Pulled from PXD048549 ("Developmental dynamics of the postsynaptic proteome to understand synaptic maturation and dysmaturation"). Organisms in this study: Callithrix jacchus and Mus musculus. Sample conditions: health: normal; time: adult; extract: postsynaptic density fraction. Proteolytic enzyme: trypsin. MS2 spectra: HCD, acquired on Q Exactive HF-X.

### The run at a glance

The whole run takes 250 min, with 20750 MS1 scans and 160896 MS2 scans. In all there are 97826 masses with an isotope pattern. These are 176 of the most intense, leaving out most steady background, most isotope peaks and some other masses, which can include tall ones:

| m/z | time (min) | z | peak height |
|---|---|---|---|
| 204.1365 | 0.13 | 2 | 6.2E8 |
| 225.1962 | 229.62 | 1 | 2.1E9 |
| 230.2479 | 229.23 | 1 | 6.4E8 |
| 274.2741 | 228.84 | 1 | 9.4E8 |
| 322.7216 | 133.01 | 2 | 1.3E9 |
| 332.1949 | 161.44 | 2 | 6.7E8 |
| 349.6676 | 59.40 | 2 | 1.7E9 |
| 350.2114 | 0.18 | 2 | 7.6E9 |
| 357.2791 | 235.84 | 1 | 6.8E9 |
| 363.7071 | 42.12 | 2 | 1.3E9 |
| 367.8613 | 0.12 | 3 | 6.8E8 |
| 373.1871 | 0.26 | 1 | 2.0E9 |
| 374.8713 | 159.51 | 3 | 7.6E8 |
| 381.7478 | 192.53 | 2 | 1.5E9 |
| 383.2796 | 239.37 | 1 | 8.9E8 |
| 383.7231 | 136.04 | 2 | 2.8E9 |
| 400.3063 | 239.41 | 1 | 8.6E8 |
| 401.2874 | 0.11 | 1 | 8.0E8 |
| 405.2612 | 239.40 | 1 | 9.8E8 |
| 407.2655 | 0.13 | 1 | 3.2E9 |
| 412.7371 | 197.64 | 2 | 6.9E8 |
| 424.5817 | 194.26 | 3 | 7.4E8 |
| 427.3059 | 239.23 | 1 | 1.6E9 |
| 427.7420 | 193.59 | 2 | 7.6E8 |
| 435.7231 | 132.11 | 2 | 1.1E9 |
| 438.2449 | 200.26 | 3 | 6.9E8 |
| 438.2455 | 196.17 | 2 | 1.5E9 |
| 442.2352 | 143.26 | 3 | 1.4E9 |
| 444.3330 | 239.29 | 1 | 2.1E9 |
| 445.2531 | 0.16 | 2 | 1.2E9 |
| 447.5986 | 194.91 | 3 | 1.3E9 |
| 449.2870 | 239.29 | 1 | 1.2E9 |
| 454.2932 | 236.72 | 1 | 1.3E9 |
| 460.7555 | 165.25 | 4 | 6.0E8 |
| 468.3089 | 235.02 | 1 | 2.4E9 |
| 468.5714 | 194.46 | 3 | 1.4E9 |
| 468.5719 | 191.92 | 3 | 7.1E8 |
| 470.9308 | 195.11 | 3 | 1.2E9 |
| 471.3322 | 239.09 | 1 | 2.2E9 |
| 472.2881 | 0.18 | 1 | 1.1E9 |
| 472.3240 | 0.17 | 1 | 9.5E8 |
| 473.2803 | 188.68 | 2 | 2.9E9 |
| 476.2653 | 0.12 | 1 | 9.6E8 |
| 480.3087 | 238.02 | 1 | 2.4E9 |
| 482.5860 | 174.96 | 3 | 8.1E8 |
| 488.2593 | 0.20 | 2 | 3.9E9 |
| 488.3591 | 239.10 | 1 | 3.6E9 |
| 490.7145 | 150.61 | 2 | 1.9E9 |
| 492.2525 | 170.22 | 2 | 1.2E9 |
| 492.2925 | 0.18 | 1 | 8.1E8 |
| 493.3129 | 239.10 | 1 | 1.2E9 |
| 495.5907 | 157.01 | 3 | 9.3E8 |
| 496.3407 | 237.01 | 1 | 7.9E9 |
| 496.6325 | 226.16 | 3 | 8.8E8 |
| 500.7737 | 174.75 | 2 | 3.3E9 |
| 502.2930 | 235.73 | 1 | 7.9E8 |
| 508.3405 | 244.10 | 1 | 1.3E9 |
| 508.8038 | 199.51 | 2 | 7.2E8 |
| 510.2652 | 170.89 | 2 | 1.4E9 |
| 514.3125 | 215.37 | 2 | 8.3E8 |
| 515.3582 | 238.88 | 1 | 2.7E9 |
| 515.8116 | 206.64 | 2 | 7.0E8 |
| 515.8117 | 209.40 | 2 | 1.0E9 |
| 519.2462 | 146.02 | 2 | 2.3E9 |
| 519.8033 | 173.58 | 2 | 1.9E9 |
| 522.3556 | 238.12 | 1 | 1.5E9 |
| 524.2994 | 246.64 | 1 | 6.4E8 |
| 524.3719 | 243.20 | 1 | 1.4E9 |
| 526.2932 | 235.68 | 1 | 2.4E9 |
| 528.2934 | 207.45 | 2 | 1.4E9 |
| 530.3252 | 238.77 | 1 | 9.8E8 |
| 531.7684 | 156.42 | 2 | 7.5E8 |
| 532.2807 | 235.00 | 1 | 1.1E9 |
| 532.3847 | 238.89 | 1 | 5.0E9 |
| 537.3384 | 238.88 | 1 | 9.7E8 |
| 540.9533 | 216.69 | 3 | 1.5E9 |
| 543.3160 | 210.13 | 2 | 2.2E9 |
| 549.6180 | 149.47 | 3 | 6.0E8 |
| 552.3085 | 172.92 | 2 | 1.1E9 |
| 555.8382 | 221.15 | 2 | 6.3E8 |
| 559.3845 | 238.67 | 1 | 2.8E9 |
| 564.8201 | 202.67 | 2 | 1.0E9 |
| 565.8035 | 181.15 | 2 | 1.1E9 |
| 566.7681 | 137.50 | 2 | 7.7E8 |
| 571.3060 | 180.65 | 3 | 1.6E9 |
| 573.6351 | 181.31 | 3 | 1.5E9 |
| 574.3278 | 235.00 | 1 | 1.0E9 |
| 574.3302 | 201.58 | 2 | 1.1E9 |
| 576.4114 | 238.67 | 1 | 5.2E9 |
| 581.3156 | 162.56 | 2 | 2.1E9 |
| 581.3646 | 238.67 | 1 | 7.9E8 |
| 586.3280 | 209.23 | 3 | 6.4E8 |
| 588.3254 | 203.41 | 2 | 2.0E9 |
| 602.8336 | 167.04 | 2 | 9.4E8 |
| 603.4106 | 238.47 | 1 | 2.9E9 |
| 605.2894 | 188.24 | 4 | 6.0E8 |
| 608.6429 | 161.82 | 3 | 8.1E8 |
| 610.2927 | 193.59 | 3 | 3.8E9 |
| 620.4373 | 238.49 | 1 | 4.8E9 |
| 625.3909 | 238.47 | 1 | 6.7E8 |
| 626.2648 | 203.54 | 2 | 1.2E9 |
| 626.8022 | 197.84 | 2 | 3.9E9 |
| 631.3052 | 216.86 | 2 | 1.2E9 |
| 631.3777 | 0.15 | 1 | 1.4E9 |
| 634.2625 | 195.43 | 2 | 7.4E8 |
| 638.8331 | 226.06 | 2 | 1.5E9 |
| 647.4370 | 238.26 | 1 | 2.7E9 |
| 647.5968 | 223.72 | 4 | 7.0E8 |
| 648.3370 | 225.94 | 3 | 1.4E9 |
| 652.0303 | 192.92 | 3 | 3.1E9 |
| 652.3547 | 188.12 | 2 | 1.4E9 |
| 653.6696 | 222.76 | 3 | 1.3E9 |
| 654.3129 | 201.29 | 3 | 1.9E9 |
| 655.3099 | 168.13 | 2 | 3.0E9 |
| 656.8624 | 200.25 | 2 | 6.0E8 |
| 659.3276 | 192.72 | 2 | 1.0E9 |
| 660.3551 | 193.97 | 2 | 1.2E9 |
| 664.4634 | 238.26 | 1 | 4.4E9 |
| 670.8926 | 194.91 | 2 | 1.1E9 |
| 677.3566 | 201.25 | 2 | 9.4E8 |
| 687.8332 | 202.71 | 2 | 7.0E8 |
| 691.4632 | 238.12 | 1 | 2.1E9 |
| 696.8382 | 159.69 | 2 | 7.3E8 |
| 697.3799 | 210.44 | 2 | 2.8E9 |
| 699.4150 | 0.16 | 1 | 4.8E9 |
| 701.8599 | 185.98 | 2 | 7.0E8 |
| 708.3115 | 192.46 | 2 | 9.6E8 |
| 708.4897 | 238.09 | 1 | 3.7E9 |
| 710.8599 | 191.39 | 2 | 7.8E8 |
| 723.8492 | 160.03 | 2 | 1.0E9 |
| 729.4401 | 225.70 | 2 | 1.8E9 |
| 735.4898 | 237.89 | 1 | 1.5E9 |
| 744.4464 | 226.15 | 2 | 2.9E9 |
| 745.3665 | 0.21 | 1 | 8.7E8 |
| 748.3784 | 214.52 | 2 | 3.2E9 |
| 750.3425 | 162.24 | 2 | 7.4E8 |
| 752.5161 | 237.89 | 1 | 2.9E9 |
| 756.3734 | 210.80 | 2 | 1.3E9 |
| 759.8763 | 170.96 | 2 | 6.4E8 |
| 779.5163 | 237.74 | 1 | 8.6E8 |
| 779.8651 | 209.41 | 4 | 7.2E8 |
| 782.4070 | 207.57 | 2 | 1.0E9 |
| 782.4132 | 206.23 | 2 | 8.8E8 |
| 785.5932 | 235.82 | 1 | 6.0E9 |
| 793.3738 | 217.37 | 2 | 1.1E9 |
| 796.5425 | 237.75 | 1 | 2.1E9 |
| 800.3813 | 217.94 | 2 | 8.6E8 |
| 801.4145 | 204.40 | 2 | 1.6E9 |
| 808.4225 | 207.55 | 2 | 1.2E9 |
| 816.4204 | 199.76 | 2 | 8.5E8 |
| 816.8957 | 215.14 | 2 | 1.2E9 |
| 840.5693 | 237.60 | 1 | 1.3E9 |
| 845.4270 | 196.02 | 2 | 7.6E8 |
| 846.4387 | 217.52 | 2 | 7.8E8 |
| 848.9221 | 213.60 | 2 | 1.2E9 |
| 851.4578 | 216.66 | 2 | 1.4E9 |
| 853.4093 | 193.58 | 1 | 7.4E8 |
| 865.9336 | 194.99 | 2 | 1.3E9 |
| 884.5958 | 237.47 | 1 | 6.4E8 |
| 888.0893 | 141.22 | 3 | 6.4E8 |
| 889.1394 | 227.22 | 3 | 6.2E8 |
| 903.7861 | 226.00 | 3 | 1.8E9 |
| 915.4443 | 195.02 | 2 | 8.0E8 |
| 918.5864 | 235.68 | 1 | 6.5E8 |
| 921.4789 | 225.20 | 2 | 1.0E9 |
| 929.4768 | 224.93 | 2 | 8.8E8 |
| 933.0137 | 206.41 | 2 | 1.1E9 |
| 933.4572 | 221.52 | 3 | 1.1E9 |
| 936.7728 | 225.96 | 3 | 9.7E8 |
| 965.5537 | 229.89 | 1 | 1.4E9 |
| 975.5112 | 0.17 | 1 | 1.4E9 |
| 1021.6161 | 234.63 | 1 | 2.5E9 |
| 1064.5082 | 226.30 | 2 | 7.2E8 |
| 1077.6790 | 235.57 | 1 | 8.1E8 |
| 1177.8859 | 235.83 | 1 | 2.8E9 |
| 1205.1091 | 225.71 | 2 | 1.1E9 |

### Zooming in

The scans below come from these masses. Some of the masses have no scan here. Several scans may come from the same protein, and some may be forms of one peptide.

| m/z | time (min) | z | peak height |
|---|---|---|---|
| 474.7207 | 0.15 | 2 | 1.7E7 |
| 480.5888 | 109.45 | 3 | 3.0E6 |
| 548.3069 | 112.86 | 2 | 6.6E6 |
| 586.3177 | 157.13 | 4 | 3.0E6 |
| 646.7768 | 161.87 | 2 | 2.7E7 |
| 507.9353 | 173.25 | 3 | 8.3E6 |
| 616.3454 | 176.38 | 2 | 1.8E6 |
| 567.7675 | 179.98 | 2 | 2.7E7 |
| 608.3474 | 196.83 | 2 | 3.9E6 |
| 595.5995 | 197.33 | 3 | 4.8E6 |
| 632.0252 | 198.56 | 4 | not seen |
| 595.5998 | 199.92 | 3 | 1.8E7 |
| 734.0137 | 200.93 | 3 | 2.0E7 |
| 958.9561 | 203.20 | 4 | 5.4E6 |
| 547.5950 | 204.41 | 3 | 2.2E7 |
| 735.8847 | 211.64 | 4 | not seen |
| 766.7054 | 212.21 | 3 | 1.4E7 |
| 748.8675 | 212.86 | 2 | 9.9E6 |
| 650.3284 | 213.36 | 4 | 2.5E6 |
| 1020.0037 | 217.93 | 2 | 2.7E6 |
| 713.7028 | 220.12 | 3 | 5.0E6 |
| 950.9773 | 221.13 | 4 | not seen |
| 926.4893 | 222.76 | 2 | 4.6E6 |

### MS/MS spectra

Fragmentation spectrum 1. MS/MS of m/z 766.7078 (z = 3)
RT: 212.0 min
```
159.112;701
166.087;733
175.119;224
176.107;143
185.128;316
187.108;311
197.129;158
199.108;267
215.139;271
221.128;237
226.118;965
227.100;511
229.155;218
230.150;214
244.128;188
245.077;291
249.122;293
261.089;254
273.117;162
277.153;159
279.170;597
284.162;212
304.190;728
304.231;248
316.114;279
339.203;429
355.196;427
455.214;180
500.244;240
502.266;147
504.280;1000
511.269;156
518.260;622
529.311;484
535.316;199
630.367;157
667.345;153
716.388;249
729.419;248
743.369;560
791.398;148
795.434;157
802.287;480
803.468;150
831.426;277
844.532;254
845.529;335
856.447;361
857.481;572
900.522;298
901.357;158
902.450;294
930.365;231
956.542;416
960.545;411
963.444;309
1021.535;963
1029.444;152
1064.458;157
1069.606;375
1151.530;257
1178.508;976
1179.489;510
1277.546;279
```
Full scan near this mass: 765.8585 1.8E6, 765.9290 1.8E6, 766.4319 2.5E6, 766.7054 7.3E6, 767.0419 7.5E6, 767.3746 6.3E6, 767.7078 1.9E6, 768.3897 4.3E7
Matched peaks:
ion	m/z
y1	166.087
y2	279.170
y4	504.280
y5	667.345
y6	795.434
y8	1021.535
y8++	511.269
b2	249.122
b6	716.388
b7	831.426
b8	902.450
b10	1178.508
b11	1277.546
y8-H2O++	502.266
a2	221.128
internal-PQL	339.203
internal-KPE	355.196
internal-PELD	455.214
internal-PEKY	518.260
internal-PEKYPQ	743.369
Leading candidate: FTKPELDAC[Carboxymethyl]DVPEKYPQLF
Reliability: secure, 99%
Source protein: Auxilin (DNAJC6, A0A5F4W9F3)

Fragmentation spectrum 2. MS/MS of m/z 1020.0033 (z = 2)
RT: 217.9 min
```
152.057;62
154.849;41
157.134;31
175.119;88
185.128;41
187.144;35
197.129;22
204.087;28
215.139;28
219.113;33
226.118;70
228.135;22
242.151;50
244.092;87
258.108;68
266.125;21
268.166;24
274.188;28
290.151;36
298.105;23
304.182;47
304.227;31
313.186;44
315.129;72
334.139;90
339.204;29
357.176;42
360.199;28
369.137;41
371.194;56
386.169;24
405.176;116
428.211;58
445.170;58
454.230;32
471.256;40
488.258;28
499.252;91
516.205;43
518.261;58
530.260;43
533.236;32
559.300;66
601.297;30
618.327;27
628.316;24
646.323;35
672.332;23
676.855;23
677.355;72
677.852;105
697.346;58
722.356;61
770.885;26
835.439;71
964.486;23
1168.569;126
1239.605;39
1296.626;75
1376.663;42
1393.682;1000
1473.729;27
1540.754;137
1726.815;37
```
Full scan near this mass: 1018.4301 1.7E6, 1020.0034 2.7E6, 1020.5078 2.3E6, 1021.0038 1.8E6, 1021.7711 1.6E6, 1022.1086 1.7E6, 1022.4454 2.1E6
Matched peaks:
ion	m/z
y1	175.119
y3	360.199
y4	488.258
y5	559.300
y6	722.356
y7	835.439
y8	964.486
y10	1168.569
y11	1239.605
y12	1296.626
y13	1393.682
y13++	697.346
y14	1540.754
y14++	770.885
y16	1726.815
b2	185.128
b3	313.186
b4	428.211
b5	499.252
b6	646.323
y13-NH3	1376.663
b6-H2O	628.316
a2	157.134
a5	471.256
a6	618.327
internal-AF	219.113
internal-PGA	226.118
internal-LQ	242.151
internal-QD	244.092
internal-QDA	315.129
internal-DAF	334.139
internal-LQD	357.176
internal-AFGE	405.176
Leading candidate: ALQDAFPGAFGELYAQNAR
Reliability: secure, 99%
Source protein: Glypican-1 (GPC1, F7HWX6)

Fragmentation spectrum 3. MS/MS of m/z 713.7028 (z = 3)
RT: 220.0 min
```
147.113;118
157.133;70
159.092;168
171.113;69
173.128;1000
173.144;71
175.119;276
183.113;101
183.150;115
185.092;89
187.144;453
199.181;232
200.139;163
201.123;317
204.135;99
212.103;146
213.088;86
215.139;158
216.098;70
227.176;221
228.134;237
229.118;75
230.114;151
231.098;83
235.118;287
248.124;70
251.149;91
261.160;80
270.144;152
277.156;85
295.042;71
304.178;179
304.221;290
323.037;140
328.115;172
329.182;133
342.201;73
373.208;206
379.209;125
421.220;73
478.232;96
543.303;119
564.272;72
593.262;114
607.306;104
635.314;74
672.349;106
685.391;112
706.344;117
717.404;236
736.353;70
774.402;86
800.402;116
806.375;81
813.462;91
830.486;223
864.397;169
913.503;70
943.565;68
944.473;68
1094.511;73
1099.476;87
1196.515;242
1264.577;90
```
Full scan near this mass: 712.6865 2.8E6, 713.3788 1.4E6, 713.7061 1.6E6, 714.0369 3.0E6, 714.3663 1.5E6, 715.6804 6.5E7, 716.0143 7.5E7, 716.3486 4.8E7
Matched peaks:
ion	m/z
y1	147.113
y2	204.135
y4	478.232
y5	593.262
y6	706.344
y10	1196.515
b3	379.209
b6	717.404
b7	830.486
b8	943.565
b7-NH3	813.462
Leading candidate: QLHPQLLLPDDYLDC[Carboxymethyl]LGK
Reliability: probable, 90%
Source protein: Glypican-1 (GPC1, F7HWX6)

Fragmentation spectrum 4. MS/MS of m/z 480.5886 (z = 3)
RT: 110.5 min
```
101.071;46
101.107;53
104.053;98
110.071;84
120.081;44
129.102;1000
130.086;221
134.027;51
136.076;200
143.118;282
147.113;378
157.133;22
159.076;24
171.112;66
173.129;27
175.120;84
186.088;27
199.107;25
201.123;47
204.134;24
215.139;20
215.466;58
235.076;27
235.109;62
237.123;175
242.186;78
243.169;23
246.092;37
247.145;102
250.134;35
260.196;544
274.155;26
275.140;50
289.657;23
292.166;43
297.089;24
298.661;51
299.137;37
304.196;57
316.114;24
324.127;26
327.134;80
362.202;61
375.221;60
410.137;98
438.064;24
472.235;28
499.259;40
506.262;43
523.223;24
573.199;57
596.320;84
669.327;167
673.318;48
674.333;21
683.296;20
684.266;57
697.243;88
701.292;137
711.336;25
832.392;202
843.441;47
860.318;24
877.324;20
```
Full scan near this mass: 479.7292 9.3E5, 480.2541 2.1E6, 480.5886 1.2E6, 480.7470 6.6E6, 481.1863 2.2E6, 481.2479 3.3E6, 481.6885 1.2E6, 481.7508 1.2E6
Matched peaks: no assignments
Leading candidate: unknown
Several fragments fit a peptide of similar m/z: KYYMDLK/2 at m/z 480.75, with y1 147.113, y2 260.196, b2 292.166, y3 375.221, y4 506.262, y5 669.327, b5 701.292, y6 832.392

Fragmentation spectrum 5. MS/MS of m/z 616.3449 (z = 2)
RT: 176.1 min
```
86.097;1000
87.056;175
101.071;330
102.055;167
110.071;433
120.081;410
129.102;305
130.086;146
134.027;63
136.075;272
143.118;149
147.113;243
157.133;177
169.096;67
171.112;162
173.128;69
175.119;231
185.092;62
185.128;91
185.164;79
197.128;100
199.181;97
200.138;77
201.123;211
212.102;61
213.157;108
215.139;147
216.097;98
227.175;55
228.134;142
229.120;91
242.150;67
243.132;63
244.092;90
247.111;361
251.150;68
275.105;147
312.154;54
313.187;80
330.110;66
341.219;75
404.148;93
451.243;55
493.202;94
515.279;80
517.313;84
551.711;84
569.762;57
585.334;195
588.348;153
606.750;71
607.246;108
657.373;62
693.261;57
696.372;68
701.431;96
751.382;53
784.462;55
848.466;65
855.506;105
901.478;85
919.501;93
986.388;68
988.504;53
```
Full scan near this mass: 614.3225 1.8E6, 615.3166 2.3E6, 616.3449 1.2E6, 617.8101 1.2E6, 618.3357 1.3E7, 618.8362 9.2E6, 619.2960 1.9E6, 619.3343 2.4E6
Matched peaks:
ion	m/z
y1	175.119
y4	517.313
y5	588.348
y6	701.431
y7	848.466
y8	919.501
b2	185.128
b3	313.187
y7-CH4SO	784.462
y8-CH4SO	855.506
y9-H2O++	515.279
a2	157.133
immonium L/I	86.097
immonium Q	101.071
Leading candidate: ALQAM[Oxidation]LATQLR
Reliability: secure, 99%
Source protein: Glypican-1 (GPC1, F7HWX6)

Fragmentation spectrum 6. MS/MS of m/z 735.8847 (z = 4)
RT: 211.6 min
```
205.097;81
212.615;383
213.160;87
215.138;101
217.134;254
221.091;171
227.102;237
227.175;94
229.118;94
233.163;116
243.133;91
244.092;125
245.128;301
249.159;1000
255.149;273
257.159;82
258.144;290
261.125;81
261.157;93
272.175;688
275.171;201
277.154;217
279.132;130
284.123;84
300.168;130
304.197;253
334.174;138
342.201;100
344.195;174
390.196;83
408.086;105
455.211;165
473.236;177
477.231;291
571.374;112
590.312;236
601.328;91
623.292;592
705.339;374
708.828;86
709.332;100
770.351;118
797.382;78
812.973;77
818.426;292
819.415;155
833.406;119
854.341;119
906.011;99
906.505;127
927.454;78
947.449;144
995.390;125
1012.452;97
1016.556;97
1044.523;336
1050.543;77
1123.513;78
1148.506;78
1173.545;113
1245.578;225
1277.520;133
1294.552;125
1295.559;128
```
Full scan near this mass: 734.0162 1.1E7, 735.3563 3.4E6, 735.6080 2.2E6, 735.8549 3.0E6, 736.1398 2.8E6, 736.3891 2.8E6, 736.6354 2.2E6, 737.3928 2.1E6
Matched peaks:
ion	m/z
y5	571.374
y13++	812.973
y15++	906.011
b2	277.154
b3	334.174
a2	249.159
y15++ 13C	906.505
Leading candidate: YLGYMC[Carboxymethyl]DLLADKPYRPHFKPLTIK
Reliability: uncertain, 60%
Source protein: Auxilin (DNAJC6, A0A5F4W9F3), if the peptide is right

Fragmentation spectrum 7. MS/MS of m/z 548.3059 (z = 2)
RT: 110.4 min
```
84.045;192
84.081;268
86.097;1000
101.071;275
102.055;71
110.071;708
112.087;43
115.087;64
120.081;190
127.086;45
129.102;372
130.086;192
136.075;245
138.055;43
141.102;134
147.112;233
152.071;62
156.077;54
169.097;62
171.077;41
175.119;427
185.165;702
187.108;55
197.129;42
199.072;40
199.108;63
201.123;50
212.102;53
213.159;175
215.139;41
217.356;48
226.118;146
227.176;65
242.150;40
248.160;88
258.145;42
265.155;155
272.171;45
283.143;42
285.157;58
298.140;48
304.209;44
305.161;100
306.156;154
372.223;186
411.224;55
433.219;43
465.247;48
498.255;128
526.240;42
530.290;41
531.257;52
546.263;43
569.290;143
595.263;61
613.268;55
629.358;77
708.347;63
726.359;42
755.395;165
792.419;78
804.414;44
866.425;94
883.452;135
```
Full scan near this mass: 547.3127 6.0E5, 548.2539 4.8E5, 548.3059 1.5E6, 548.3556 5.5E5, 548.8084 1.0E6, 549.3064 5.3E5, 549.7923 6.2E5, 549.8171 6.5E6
Matched peaks:
ion	m/z
y1	147.112
y2	248.160
y3	411.224
y4	498.255
y5	569.290
y7	755.395
y8	883.452
b2	213.159
y1-H2O	129.102
y1-NH3	130.086
y8-NH3	866.425
y8-H2O++	433.219
a2	185.165
internal-SVA	258.145
immonium Q-NH3	84.045
immonium K-NH3	84.081
immonium L/I	86.097
immonium Q	101.071
immonium Y	136.075
Leading candidate: VIQSVASYTK
Reliability: secure, 99%
Source protein: Auxilin (DNAJC6, A0A5F4W9F3)

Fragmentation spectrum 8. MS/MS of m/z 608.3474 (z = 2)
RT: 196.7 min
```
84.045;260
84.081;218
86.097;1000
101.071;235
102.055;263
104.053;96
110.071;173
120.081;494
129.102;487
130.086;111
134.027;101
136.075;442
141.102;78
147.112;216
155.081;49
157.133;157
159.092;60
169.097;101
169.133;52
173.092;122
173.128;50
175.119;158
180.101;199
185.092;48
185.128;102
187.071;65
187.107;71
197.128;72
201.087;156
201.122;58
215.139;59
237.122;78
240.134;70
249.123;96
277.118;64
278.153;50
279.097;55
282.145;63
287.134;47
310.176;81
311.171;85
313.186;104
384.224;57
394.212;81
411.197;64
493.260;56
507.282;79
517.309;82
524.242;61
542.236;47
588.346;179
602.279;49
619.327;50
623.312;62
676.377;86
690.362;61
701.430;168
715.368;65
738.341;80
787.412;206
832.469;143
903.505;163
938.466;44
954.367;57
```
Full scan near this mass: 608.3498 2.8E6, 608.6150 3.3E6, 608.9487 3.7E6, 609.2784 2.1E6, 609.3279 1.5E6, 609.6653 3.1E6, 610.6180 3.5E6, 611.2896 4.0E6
Compared with scan 5, this peptide measures about 16.00 Da lighter. The peaks in common include scan 5's b2, b3, y1, y4, y5 and y6. Shifted by that mass: that scan's y7 to 832.469, y8 to 903.505.
Matched peaks:
ion	m/z
y1	175.119
y4	517.309
y5	588.346
y6	701.430
y7	832.469
y8	903.505
b2	185.128
b3	313.186
b4	384.224
y9-H2O++	507.282
a2	157.133
immonium Q-NH3	84.045
immonium L/I	86.097
immonium Q	101.071
immonium M	104.053
Leading candidate: ALQAMLATQLR
Reliability: secure, 99%
Source protein: Glypican-1 (GPC1, F7HWX6)

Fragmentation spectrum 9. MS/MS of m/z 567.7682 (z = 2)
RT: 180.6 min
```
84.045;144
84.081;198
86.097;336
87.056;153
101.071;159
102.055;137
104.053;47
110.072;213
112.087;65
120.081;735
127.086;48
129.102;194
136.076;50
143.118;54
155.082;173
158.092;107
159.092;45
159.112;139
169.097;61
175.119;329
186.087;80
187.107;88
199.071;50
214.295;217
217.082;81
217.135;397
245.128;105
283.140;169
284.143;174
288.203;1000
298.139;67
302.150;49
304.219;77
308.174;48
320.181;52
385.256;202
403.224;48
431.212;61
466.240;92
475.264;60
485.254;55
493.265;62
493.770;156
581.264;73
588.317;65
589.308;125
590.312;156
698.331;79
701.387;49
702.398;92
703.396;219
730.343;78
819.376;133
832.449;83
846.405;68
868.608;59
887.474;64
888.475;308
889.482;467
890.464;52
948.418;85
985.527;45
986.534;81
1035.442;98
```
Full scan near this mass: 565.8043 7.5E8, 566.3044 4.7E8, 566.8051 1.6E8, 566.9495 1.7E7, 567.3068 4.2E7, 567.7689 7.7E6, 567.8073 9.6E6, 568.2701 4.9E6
Matched peaks:
ion	m/z
y1	175.119
y2	288.203
y3	385.256
y6	819.376
y7	948.418
y8	1035.442
b2	187.107
y1-NH3	158.092
b2-H2O	169.097
b3-H2O	298.139
a2	159.112
immonium E-H2O	84.045
immonium L/I	86.097
immonium E	102.055
immonium R-NH3	112.087
immonium W	159.092
Leading candidate: VSEC[Carboxymethyl]SWPIR
Reliability: secure, 99%
Source protein: Auxilin (DNAJC6, A0A5F4W9F3)

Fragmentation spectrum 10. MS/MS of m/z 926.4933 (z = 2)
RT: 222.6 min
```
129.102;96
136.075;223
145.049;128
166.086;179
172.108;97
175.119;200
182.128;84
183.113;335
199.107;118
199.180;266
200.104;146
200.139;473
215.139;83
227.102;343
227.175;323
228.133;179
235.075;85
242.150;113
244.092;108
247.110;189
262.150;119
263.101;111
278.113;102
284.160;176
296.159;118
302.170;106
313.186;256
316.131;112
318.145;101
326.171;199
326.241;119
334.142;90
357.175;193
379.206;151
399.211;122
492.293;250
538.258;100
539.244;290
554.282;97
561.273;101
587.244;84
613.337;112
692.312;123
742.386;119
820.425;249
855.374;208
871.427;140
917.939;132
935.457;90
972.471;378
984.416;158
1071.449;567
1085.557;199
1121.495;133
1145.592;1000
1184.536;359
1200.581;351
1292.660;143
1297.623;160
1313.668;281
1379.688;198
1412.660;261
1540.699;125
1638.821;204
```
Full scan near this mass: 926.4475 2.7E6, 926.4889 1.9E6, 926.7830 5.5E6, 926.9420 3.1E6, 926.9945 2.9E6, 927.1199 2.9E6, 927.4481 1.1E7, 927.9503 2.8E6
Matched peaks:
ion	m/z
y1	175.119
y3	379.206
y4	492.293
y7	820.425
y8	935.457
y10	1145.592
y11	1292.660
y12	1379.688
b2	227.175
b3	326.241
a2	199.180
internal-VM[Oxidation]S-H2O	316.131
internal-PLD	326.171
internal-VM[Oxidation]S	334.142
Leading candidate: IIVM[Oxidation]SFPLDNVDIGFR
Reliability: probable, 90%
Source protein: Auxilin (DNAJC6, A0A5F4W9F3)
Likely co-fragmented peptide: QALQDLLSEYMNNTGR/2 at m/z 926.95, with b2 200.104, b3 313.186, y5 561.273, y6 692.312, y7 855.374, y8 984.416, y9 1071.449, y10 1184.536, y11 1297.623, y13 1540.699

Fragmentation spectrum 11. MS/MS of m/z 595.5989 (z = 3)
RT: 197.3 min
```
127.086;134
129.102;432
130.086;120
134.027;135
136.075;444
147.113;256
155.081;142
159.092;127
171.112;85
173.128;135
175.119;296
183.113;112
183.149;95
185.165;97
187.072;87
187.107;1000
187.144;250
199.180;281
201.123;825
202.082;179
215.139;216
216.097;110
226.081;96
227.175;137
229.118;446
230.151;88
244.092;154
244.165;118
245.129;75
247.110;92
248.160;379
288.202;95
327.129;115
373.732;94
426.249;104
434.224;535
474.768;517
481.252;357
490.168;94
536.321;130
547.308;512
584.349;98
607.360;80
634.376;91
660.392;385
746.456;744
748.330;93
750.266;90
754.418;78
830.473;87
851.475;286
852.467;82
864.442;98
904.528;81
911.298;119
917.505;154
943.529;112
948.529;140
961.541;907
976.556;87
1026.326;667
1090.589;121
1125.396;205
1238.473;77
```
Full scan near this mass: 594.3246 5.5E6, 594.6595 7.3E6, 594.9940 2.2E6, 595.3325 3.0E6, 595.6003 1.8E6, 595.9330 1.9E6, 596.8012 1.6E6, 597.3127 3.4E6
Matched peaks:
ion	m/z
y1	147.113
y2	248.160
y4	434.224
y5	547.308
y6	660.392
b4	490.168
b7	911.298
b8	1026.326
b9	1125.396
b10	1238.473
y1-H2O	129.102
y1-NH3	130.086
y2-H2O	230.151
immonium Y	136.075
Leading candidate: N[Deamidated]GC[Carboxymethyl]RPYC[Carboxymethyl]DVLIGETK
Reliability: secure, 98%
Source protein: Auxilin (DNAJC6, A0A5F4W9F3)

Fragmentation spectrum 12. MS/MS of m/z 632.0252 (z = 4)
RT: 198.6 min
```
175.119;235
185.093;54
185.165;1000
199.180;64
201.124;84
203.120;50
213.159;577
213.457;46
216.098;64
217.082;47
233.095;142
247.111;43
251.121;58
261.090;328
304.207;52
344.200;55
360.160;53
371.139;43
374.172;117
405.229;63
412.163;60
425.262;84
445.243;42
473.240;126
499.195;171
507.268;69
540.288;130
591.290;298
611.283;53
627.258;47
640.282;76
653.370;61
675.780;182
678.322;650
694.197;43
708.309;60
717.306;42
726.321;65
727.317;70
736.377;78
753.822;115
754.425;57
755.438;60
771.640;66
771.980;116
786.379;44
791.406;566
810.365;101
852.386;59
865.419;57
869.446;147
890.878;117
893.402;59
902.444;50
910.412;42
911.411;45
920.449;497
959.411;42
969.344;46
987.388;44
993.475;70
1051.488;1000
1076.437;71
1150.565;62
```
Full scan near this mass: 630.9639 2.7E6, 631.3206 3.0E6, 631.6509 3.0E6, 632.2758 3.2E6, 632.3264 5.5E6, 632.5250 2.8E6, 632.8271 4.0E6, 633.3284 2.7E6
Matched peaks:
ion	m/z
y1	175.119
y3	499.195
y7	969.344
y10++	627.258
y11++	675.780
y13++	753.822
y14++	810.365
y15++	890.878
y16++	959.411
y19+++	771.640
b2	213.159
b9	1076.437
b6-H2O	727.317
a2	185.165
internal-HC[Carboxymethyl]L	412.163
internal-PGARPC[Carboxymethyl]	640.282
y19+++ 13C	771.980
Leading candidate: LVYC[Carboxymethyl]AHC[Carboxymethyl]LGVPGARPC[Carboxymethyl]PDYC[Carboxymethyl]R
Reliability: secure, 99%
Source protein: Glypican-1 (GPC1, F7HWX6)
Likely co-fragmented peptide: LVMELSGEMVR/2 at m/z 632.33, with b3 344.200, y3 405.229, b4 473.240, y5 591.290, y6 678.322, y7 791.406, y8 920.449, y9 1051.488

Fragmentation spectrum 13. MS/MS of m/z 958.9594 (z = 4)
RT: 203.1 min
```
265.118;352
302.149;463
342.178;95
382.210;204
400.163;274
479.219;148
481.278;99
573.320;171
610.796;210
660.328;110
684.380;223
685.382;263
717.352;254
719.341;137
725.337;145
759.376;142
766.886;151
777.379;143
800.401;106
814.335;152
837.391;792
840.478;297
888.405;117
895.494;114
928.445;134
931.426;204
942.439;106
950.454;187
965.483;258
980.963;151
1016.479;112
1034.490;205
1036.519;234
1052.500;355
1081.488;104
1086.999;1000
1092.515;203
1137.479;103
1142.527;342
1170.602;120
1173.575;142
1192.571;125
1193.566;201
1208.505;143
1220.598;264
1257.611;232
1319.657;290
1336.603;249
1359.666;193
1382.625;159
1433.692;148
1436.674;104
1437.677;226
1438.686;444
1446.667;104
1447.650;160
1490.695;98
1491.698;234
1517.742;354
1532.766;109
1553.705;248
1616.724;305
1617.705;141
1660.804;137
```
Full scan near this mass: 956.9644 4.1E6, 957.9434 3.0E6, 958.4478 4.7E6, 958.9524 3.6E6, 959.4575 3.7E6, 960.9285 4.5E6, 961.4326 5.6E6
Matched peaks:
ion	m/z
y9	837.391
y10	965.483
y11	1036.519
y12	1173.575
y13	1359.666
y18++	931.426
y19++	980.963
y21++	1086.999
b8	777.379
b11	1052.500
b13	1220.598
b13++	610.796
b14	1319.657
b14++	660.328
b15	1433.692
b15++	717.352
b16	1532.766
b16++	766.886
b17	1660.804
y22-NH3++	1142.527
b8-H2O	759.376
b11-H2O	1034.490
b19-NH3++	928.445
internal-NVQ	342.178
internal-PAVN	382.210
internal-PAVNV	481.278
Leading candidate: SPSPTVHASSTPAVNVQPDVSGGWDWHAKPGGFGMGSK
Reliability: probable, 90%
Source protein: Auxilin (DNAJC6, A0A5F4W9F3)

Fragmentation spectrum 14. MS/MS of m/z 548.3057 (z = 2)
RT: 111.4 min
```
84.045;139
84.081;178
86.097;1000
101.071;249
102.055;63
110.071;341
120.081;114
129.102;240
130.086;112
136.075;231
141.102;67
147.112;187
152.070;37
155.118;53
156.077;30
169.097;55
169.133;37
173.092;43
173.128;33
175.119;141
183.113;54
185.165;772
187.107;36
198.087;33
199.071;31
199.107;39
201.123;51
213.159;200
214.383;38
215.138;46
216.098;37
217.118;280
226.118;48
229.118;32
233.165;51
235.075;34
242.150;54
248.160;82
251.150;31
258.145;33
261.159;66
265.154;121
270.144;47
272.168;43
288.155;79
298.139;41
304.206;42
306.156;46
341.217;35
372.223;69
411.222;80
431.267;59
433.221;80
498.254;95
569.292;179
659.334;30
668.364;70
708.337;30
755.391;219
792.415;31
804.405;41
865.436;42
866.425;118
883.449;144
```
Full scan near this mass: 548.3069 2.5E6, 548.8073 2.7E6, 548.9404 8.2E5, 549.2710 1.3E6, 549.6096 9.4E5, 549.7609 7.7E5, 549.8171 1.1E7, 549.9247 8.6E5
Same precursor as scan 7. Recurring here: scan 7's b2, y1, y2, y3, y4, y5, y7 and y8.
Matched peaks:
ion	m/z
y1	147.112
y2	248.160
y3	411.222
y4	498.254
y5	569.292
y6	668.364
y7	755.391
y8	883.449
b2	213.159
b3	341.217
y1-H2O	129.102
y1-NH3	130.086
y8-H2O	865.436
y8-NH3	866.425
y8-H2O++	433.221
a2	185.165
internal-SV-H2O	169.097
internal-SV	187.107
internal-QS-H2O	198.087
internal-QS	216.098
internal-IQ	242.150
internal-SVA	258.145
immonium Q-NH3	84.045
immonium K-NH3	84.081
immonium L/I	86.097
immonium Q	101.071
immonium Y	136.075
Leading candidate: VIQSVASYTK
Reliability: secure, 99%
Source protein: Auxilin (DNAJC6, A0A5F4W9F3)

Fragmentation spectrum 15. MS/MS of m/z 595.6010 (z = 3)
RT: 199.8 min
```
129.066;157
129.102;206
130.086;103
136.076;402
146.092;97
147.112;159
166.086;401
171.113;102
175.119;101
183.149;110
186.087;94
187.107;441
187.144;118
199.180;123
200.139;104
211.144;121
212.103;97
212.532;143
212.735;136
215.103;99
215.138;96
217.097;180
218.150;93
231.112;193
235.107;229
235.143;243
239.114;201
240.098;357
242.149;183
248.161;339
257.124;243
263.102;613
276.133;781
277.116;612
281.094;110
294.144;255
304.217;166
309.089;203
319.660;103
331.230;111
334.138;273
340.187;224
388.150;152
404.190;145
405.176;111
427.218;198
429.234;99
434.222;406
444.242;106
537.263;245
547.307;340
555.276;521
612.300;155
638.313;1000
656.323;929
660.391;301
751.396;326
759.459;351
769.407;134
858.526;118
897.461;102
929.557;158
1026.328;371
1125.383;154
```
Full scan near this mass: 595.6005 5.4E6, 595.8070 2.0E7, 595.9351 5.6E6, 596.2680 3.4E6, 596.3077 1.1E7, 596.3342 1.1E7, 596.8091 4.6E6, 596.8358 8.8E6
The same precursor as scan 11, but 3 min later. Shared peaks include that scan's b8, y1, y2, y4, y5 and y6.
Matched peaks:
ion	m/z
y1	147.112
y2	248.161
y4	434.222
y5	547.307
y6	660.391
y7	759.459
b8	1026.328
y1-H2O	129.102
y1-NH3	130.086
y8-NH3++	429.234
immonium Y	136.076
Leading candidate: N[Deamidated]GC[Carboxymethyl]RPYC[Carboxymethyl]DVLIGETK
Reliability: probable, 85%
Source protein: Auxilin (DNAJC6, A0A5F4W9F3)

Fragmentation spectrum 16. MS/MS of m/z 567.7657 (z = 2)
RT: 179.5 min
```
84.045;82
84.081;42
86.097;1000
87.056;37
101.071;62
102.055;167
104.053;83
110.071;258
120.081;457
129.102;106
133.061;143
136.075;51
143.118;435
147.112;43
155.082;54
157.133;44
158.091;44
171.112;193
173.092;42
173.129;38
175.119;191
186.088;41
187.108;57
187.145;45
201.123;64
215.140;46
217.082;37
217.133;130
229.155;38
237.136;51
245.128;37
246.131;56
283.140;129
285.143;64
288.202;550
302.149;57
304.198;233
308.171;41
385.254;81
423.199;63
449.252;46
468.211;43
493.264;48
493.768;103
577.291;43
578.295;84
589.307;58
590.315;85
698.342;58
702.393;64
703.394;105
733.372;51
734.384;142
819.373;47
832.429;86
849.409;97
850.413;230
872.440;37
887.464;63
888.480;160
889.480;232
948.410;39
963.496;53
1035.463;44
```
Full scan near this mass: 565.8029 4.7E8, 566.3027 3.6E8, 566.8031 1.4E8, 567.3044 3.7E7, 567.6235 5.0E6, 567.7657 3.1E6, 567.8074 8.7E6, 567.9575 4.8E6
The same precursor as scan 9. Recurring here: scan 9's b2, y1, y2, y3, y6, y7 and y8.
Matched peaks:
ion	m/z
y1	175.119
y2	288.202
y3	385.254
y6	819.373
y7	948.410
y8	1035.463
b2	187.108
y1-NH3	158.091
immonium E-H2O	84.045
immonium L/I	86.097
immonium E	102.055
Leading candidate: VSEC[Carboxymethyl]SWPIR
Reliability: secure, 99%
Source protein: Auxilin (DNAJC6, A0A5F4W9F3)

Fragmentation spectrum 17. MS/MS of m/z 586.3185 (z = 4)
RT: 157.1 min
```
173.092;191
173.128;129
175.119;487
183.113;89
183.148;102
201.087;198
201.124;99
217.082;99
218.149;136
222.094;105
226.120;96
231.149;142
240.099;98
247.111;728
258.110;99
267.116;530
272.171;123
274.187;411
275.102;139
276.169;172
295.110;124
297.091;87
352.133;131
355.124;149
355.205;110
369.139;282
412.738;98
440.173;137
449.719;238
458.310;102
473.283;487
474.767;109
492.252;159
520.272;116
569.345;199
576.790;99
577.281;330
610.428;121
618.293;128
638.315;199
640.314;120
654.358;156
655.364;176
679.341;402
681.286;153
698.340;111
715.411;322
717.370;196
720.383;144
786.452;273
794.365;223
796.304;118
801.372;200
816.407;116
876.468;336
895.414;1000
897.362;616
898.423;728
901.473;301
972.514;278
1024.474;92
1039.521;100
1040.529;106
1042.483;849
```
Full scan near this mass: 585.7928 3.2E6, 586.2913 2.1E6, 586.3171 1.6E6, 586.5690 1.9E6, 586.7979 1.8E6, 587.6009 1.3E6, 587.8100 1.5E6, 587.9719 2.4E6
Matched peaks:
ion	m/z
y2	218.149
y5	638.315
y6	801.372
y7	898.423
y7++	449.719
b6	610.428
y2-NH3	201.124
y4-NH3	492.252
b2-NH3	183.113
b18-H2O++	972.514
Leading candidate: KAVLVVHPDKATGQPYEQYAK
Reliability: probable, 90%
Source protein: Auxilin (DNAJC6, A0A5F4W9F3)

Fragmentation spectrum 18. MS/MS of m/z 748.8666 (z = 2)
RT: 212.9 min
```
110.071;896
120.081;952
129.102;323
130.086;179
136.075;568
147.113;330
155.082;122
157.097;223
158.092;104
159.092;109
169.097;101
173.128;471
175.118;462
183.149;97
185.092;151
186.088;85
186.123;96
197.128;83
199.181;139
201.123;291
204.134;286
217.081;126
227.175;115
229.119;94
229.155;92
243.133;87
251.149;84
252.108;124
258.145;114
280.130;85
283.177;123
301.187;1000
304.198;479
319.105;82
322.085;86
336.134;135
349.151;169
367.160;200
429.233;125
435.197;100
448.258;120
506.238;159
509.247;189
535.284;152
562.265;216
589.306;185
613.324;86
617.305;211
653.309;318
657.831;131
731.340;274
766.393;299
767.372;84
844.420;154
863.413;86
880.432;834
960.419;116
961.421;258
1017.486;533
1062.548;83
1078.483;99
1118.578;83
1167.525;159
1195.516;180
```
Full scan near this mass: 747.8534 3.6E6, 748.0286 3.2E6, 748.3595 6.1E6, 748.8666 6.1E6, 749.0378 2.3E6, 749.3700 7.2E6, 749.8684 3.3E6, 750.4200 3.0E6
Matched peaks:
ion	m/z
y1	175.118
y2	336.134
y3	435.197
y4	506.238
y5	653.309
y6	766.393
y7	880.432
y8	1017.486
y8++	509.247
y11++	657.831
b3	280.130
b4	367.160
b6	617.305
b7	731.340
b8	844.420
b10	1062.548
y1-NH3	158.092
y2-NH3	319.105
y7-NH3	863.413
b4-H2O	349.151
a2	155.082
a6	589.306
internal-PS-CO	157.097
internal-AP	169.097
internal-SL-CO	173.128
internal-PS	185.092
internal-SL	201.123
internal-LH	251.149
internal-HN	252.108
immonium H	110.071
immonium F	120.081
Leading candidate: [Gln->pyro-Glu]-QAPSLHNLFAVC[Carboxymethyl]R
Reliability: secure, 99%
Source protein: Auxilin (DNAJC6, A0A5F4W9F3)

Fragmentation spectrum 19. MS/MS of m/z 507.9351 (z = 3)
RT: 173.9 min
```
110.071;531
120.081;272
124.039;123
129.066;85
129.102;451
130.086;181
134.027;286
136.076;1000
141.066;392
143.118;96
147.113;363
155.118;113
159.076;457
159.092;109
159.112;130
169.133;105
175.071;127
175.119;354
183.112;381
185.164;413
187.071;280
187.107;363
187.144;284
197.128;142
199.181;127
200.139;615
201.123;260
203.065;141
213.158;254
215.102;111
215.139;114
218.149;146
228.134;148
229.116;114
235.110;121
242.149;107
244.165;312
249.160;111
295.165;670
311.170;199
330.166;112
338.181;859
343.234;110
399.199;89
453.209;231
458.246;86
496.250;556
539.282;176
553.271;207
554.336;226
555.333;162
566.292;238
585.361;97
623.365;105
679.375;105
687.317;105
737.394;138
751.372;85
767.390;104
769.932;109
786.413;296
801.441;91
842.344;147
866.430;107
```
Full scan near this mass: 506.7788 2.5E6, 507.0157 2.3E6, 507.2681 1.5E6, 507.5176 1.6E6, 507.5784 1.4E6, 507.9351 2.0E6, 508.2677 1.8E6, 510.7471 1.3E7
Matched peaks:
ion	m/z
y1	147.113
y3	399.199
y4	496.250
y6	737.394
y7	866.430
b2	228.134
y1-H2O	129.102
y1-NH3	130.086
b3-H2O	311.170
b5-H2O	539.282
b7-H2O	767.390
a2	200.139
internal-TLD	330.166
immonium H	110.071
Leading candidate: QVTLDVELQPHDK
Reliability: secure, 99%
Source protein: Auxilin (DNAJC6, A0A5F4W9F3)

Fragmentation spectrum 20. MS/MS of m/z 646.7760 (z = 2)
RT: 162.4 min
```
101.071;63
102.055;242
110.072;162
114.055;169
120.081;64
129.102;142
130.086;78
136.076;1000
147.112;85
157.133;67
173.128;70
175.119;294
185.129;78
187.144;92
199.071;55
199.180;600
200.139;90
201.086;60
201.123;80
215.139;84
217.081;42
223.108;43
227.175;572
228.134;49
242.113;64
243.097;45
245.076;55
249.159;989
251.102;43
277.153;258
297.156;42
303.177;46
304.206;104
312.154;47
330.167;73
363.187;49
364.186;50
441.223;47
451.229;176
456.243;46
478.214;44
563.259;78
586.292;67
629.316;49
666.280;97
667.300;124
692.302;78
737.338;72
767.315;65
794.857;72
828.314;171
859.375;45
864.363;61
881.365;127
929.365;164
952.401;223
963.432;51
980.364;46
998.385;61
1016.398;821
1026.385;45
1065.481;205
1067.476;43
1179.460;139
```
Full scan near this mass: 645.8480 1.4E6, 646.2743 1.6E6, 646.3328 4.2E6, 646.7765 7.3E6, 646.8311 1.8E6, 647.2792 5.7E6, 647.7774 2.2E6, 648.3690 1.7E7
Matched peaks:
ion	m/z
y1	175.119
y3	451.229
y5	667.300
y6	828.314
y7	929.365
y8	1016.398
y9	1179.460
b2	277.153
b3	364.186
y8-H2O	998.385
a2	249.159
internal-TD-H2O	199.071
internal-TD	217.081
internal-YS-CO	223.108
internal-YS	251.102
immonium E	102.055
immonium F	120.081
immonium Y	136.076
Leading candidate: IYSTC[Carboxymethyl]TDFER
Reliability: secure, 99%
Source protein: Auxilin (DNAJC6, A0A5F4W9F3)
Likely co-fragmented peptide: ILIANTGMDTDK/2 at m/z 646.33, with y1 147.112, b2 227.175, y3 363.187, y4 478.214, y6 666.280, y8 881.365, y9 952.401, y10 1065.481

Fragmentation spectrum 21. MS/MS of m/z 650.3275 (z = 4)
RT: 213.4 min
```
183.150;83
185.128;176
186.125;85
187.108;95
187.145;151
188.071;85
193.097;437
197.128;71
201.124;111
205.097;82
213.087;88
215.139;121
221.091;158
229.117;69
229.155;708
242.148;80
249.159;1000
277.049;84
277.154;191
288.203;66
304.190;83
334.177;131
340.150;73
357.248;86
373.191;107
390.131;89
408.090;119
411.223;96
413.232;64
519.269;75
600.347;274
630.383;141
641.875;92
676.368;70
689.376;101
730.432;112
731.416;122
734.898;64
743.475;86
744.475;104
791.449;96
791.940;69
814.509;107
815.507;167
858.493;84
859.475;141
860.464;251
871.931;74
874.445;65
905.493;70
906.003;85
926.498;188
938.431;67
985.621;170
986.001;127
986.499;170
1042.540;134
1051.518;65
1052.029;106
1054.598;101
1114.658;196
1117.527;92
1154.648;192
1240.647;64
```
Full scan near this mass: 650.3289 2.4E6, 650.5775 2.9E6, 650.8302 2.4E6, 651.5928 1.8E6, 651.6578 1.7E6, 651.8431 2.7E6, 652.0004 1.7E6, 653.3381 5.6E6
Matched peaks:
ion	m/z
y2	229.155
y3	357.248
y9	1154.648
y10++	641.875
y12++	734.898
y13++	791.449
y15++	905.493
y16++	986.001
y17++	1051.518
b2	277.154
b3	334.177
y17-H2O++	1042.540
a2	249.159
internal-C[Carboxymethyl]DL	390.131
internal-MC[Carboxymethyl]D	408.090
internal-HFK	413.232
y15++ 13C	906.003
y16++ 13C	986.499
Leading candidate: YLGYMC[Carboxymethyl]DLLADKPYRPHFKPL
Reliability: secure, 99%
Source protein: Auxilin (DNAJC6, A0A5F4W9F3)

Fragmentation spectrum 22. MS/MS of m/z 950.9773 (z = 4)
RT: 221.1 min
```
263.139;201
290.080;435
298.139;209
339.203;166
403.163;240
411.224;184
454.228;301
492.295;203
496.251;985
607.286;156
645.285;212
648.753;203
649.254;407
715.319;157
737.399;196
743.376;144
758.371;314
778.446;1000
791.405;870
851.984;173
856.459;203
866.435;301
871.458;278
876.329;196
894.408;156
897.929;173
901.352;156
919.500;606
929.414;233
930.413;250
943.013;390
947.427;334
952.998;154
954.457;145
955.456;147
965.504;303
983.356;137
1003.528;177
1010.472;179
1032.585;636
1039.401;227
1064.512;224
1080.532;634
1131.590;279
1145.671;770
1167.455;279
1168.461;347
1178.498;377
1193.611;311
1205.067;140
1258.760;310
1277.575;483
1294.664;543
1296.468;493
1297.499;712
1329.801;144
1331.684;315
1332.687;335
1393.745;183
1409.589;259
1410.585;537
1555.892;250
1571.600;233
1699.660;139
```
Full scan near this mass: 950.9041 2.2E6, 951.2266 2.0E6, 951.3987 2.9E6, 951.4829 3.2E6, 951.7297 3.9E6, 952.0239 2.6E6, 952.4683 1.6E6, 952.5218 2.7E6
Relative to scan 19, this peptide measures about 2279.10 Da heavier. Shared peaks include that scan's y4, y6 and y7.
Matched peaks:
ion	m/z
y4	496.251
y6	737.399
y7	866.435
y8	965.504
y9	1080.532
y10	1193.611
y11	1294.664
y12	1393.745
b10	1178.498
b11	1277.575
b15++	897.929
b17++	1010.472
y5-NH3	607.286
internal-PQL	339.203
internal-PEKYPQ	743.376
Leading candidate: FTKPELDAC[Carboxymethyl]DVPEKYPQLFQVTLDVELQPHDK
Reliability: probable, 90%
Source protein: Auxilin (DNAJC6, A0A5F4W9F3)

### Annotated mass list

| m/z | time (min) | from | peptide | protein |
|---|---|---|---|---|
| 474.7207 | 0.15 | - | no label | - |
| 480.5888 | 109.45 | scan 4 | no label | - |
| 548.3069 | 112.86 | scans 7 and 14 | VIQSVASYTK | DNAJC6 |
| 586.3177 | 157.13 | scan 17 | KAVLVVHPDKATGQPYEQYAK | DNAJC6 |
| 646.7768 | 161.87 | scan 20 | IYSTC[Carboxymethyl]TDFER | DNAJC6 |
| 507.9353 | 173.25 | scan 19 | QVTLDVELQPHDK | DNAJC6 |
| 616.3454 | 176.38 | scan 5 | ALQAM[Oxidation]LATQLR | GPC1 |
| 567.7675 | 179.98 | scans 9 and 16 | VSEC[Carboxymethyl]SWPIR | DNAJC6 |
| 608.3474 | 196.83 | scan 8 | ALQAMLATQLR | GPC1 |
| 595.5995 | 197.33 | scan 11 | N[Deamidated]GC[Carboxymethyl]RPYC[Carboxymethyl]DVLIGETK | DNAJC6 |
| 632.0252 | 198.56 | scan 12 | LVYC[Carboxymethyl]AHC[Carboxymethyl]LGVPGARPC[Carboxymethyl]PDYC[Carboxymethyl]R | GPC1 |
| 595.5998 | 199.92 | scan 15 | N[Deamidated]GC[Carboxymethyl]RPYC[Carboxymethyl]DVLIGETK | DNAJC6 |
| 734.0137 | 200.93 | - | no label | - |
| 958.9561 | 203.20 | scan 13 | SPSPTVHASSTPAVNVQPDVSGGWDWHAKPGGFGMGSK | DNAJC6 |
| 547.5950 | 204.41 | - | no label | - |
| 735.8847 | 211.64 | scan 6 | YLGYMC[Carboxymethyl]DLLADKPYRPHFKPLTIK (uncertain) | DNAJC6, if the peptide is right |
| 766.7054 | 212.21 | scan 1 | FTKPELDAC[Carboxymethyl]DVPEKYPQLF | DNAJC6 |
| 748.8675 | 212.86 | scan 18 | [Gln->pyro-Glu]-QAPSLHNLFAVC[Carboxymethyl]R | DNAJC6 |
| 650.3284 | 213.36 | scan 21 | YLGYMC[Carboxymethyl]DLLADKPYRPHFKPL | DNAJC6 |
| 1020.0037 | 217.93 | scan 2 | ALQDAFPGAFGELYAQNAR | GPC1 |
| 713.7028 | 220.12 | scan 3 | QLHPQLLLPDDYLDC[Carboxymethyl]LGK | GPC1 |
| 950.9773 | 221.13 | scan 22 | FTKPELDAC[Carboxymethyl]DVPEKYPQLFQVTLDVELQPHDK | DNAJC6 |
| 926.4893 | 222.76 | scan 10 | IIVM[Oxidation]SFPLDNVDIGFR | DNAJC6 |

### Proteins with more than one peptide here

- Scans 1, 7, 9, 10, 11, 13, 14, 15, 16, 17, 18, 19, 20, 21 and 22: 12 peptides of Auxilin (DNAJC6, A0A5F4W9F3). These scans cover residues 109-118, 130-145, 182-203, 268-288, 306-330, 396-427, 673-710 and 928-948 of its 970 residues. Scan 6 may belong here too.
- Scans 2, 3, 5, 8 and 12: 4 peptides of Glypican-1 (GPC1, F7HWX6). These scans cover residues 95-105, 121-139, 177-194 and 253-273 of its 611 residues.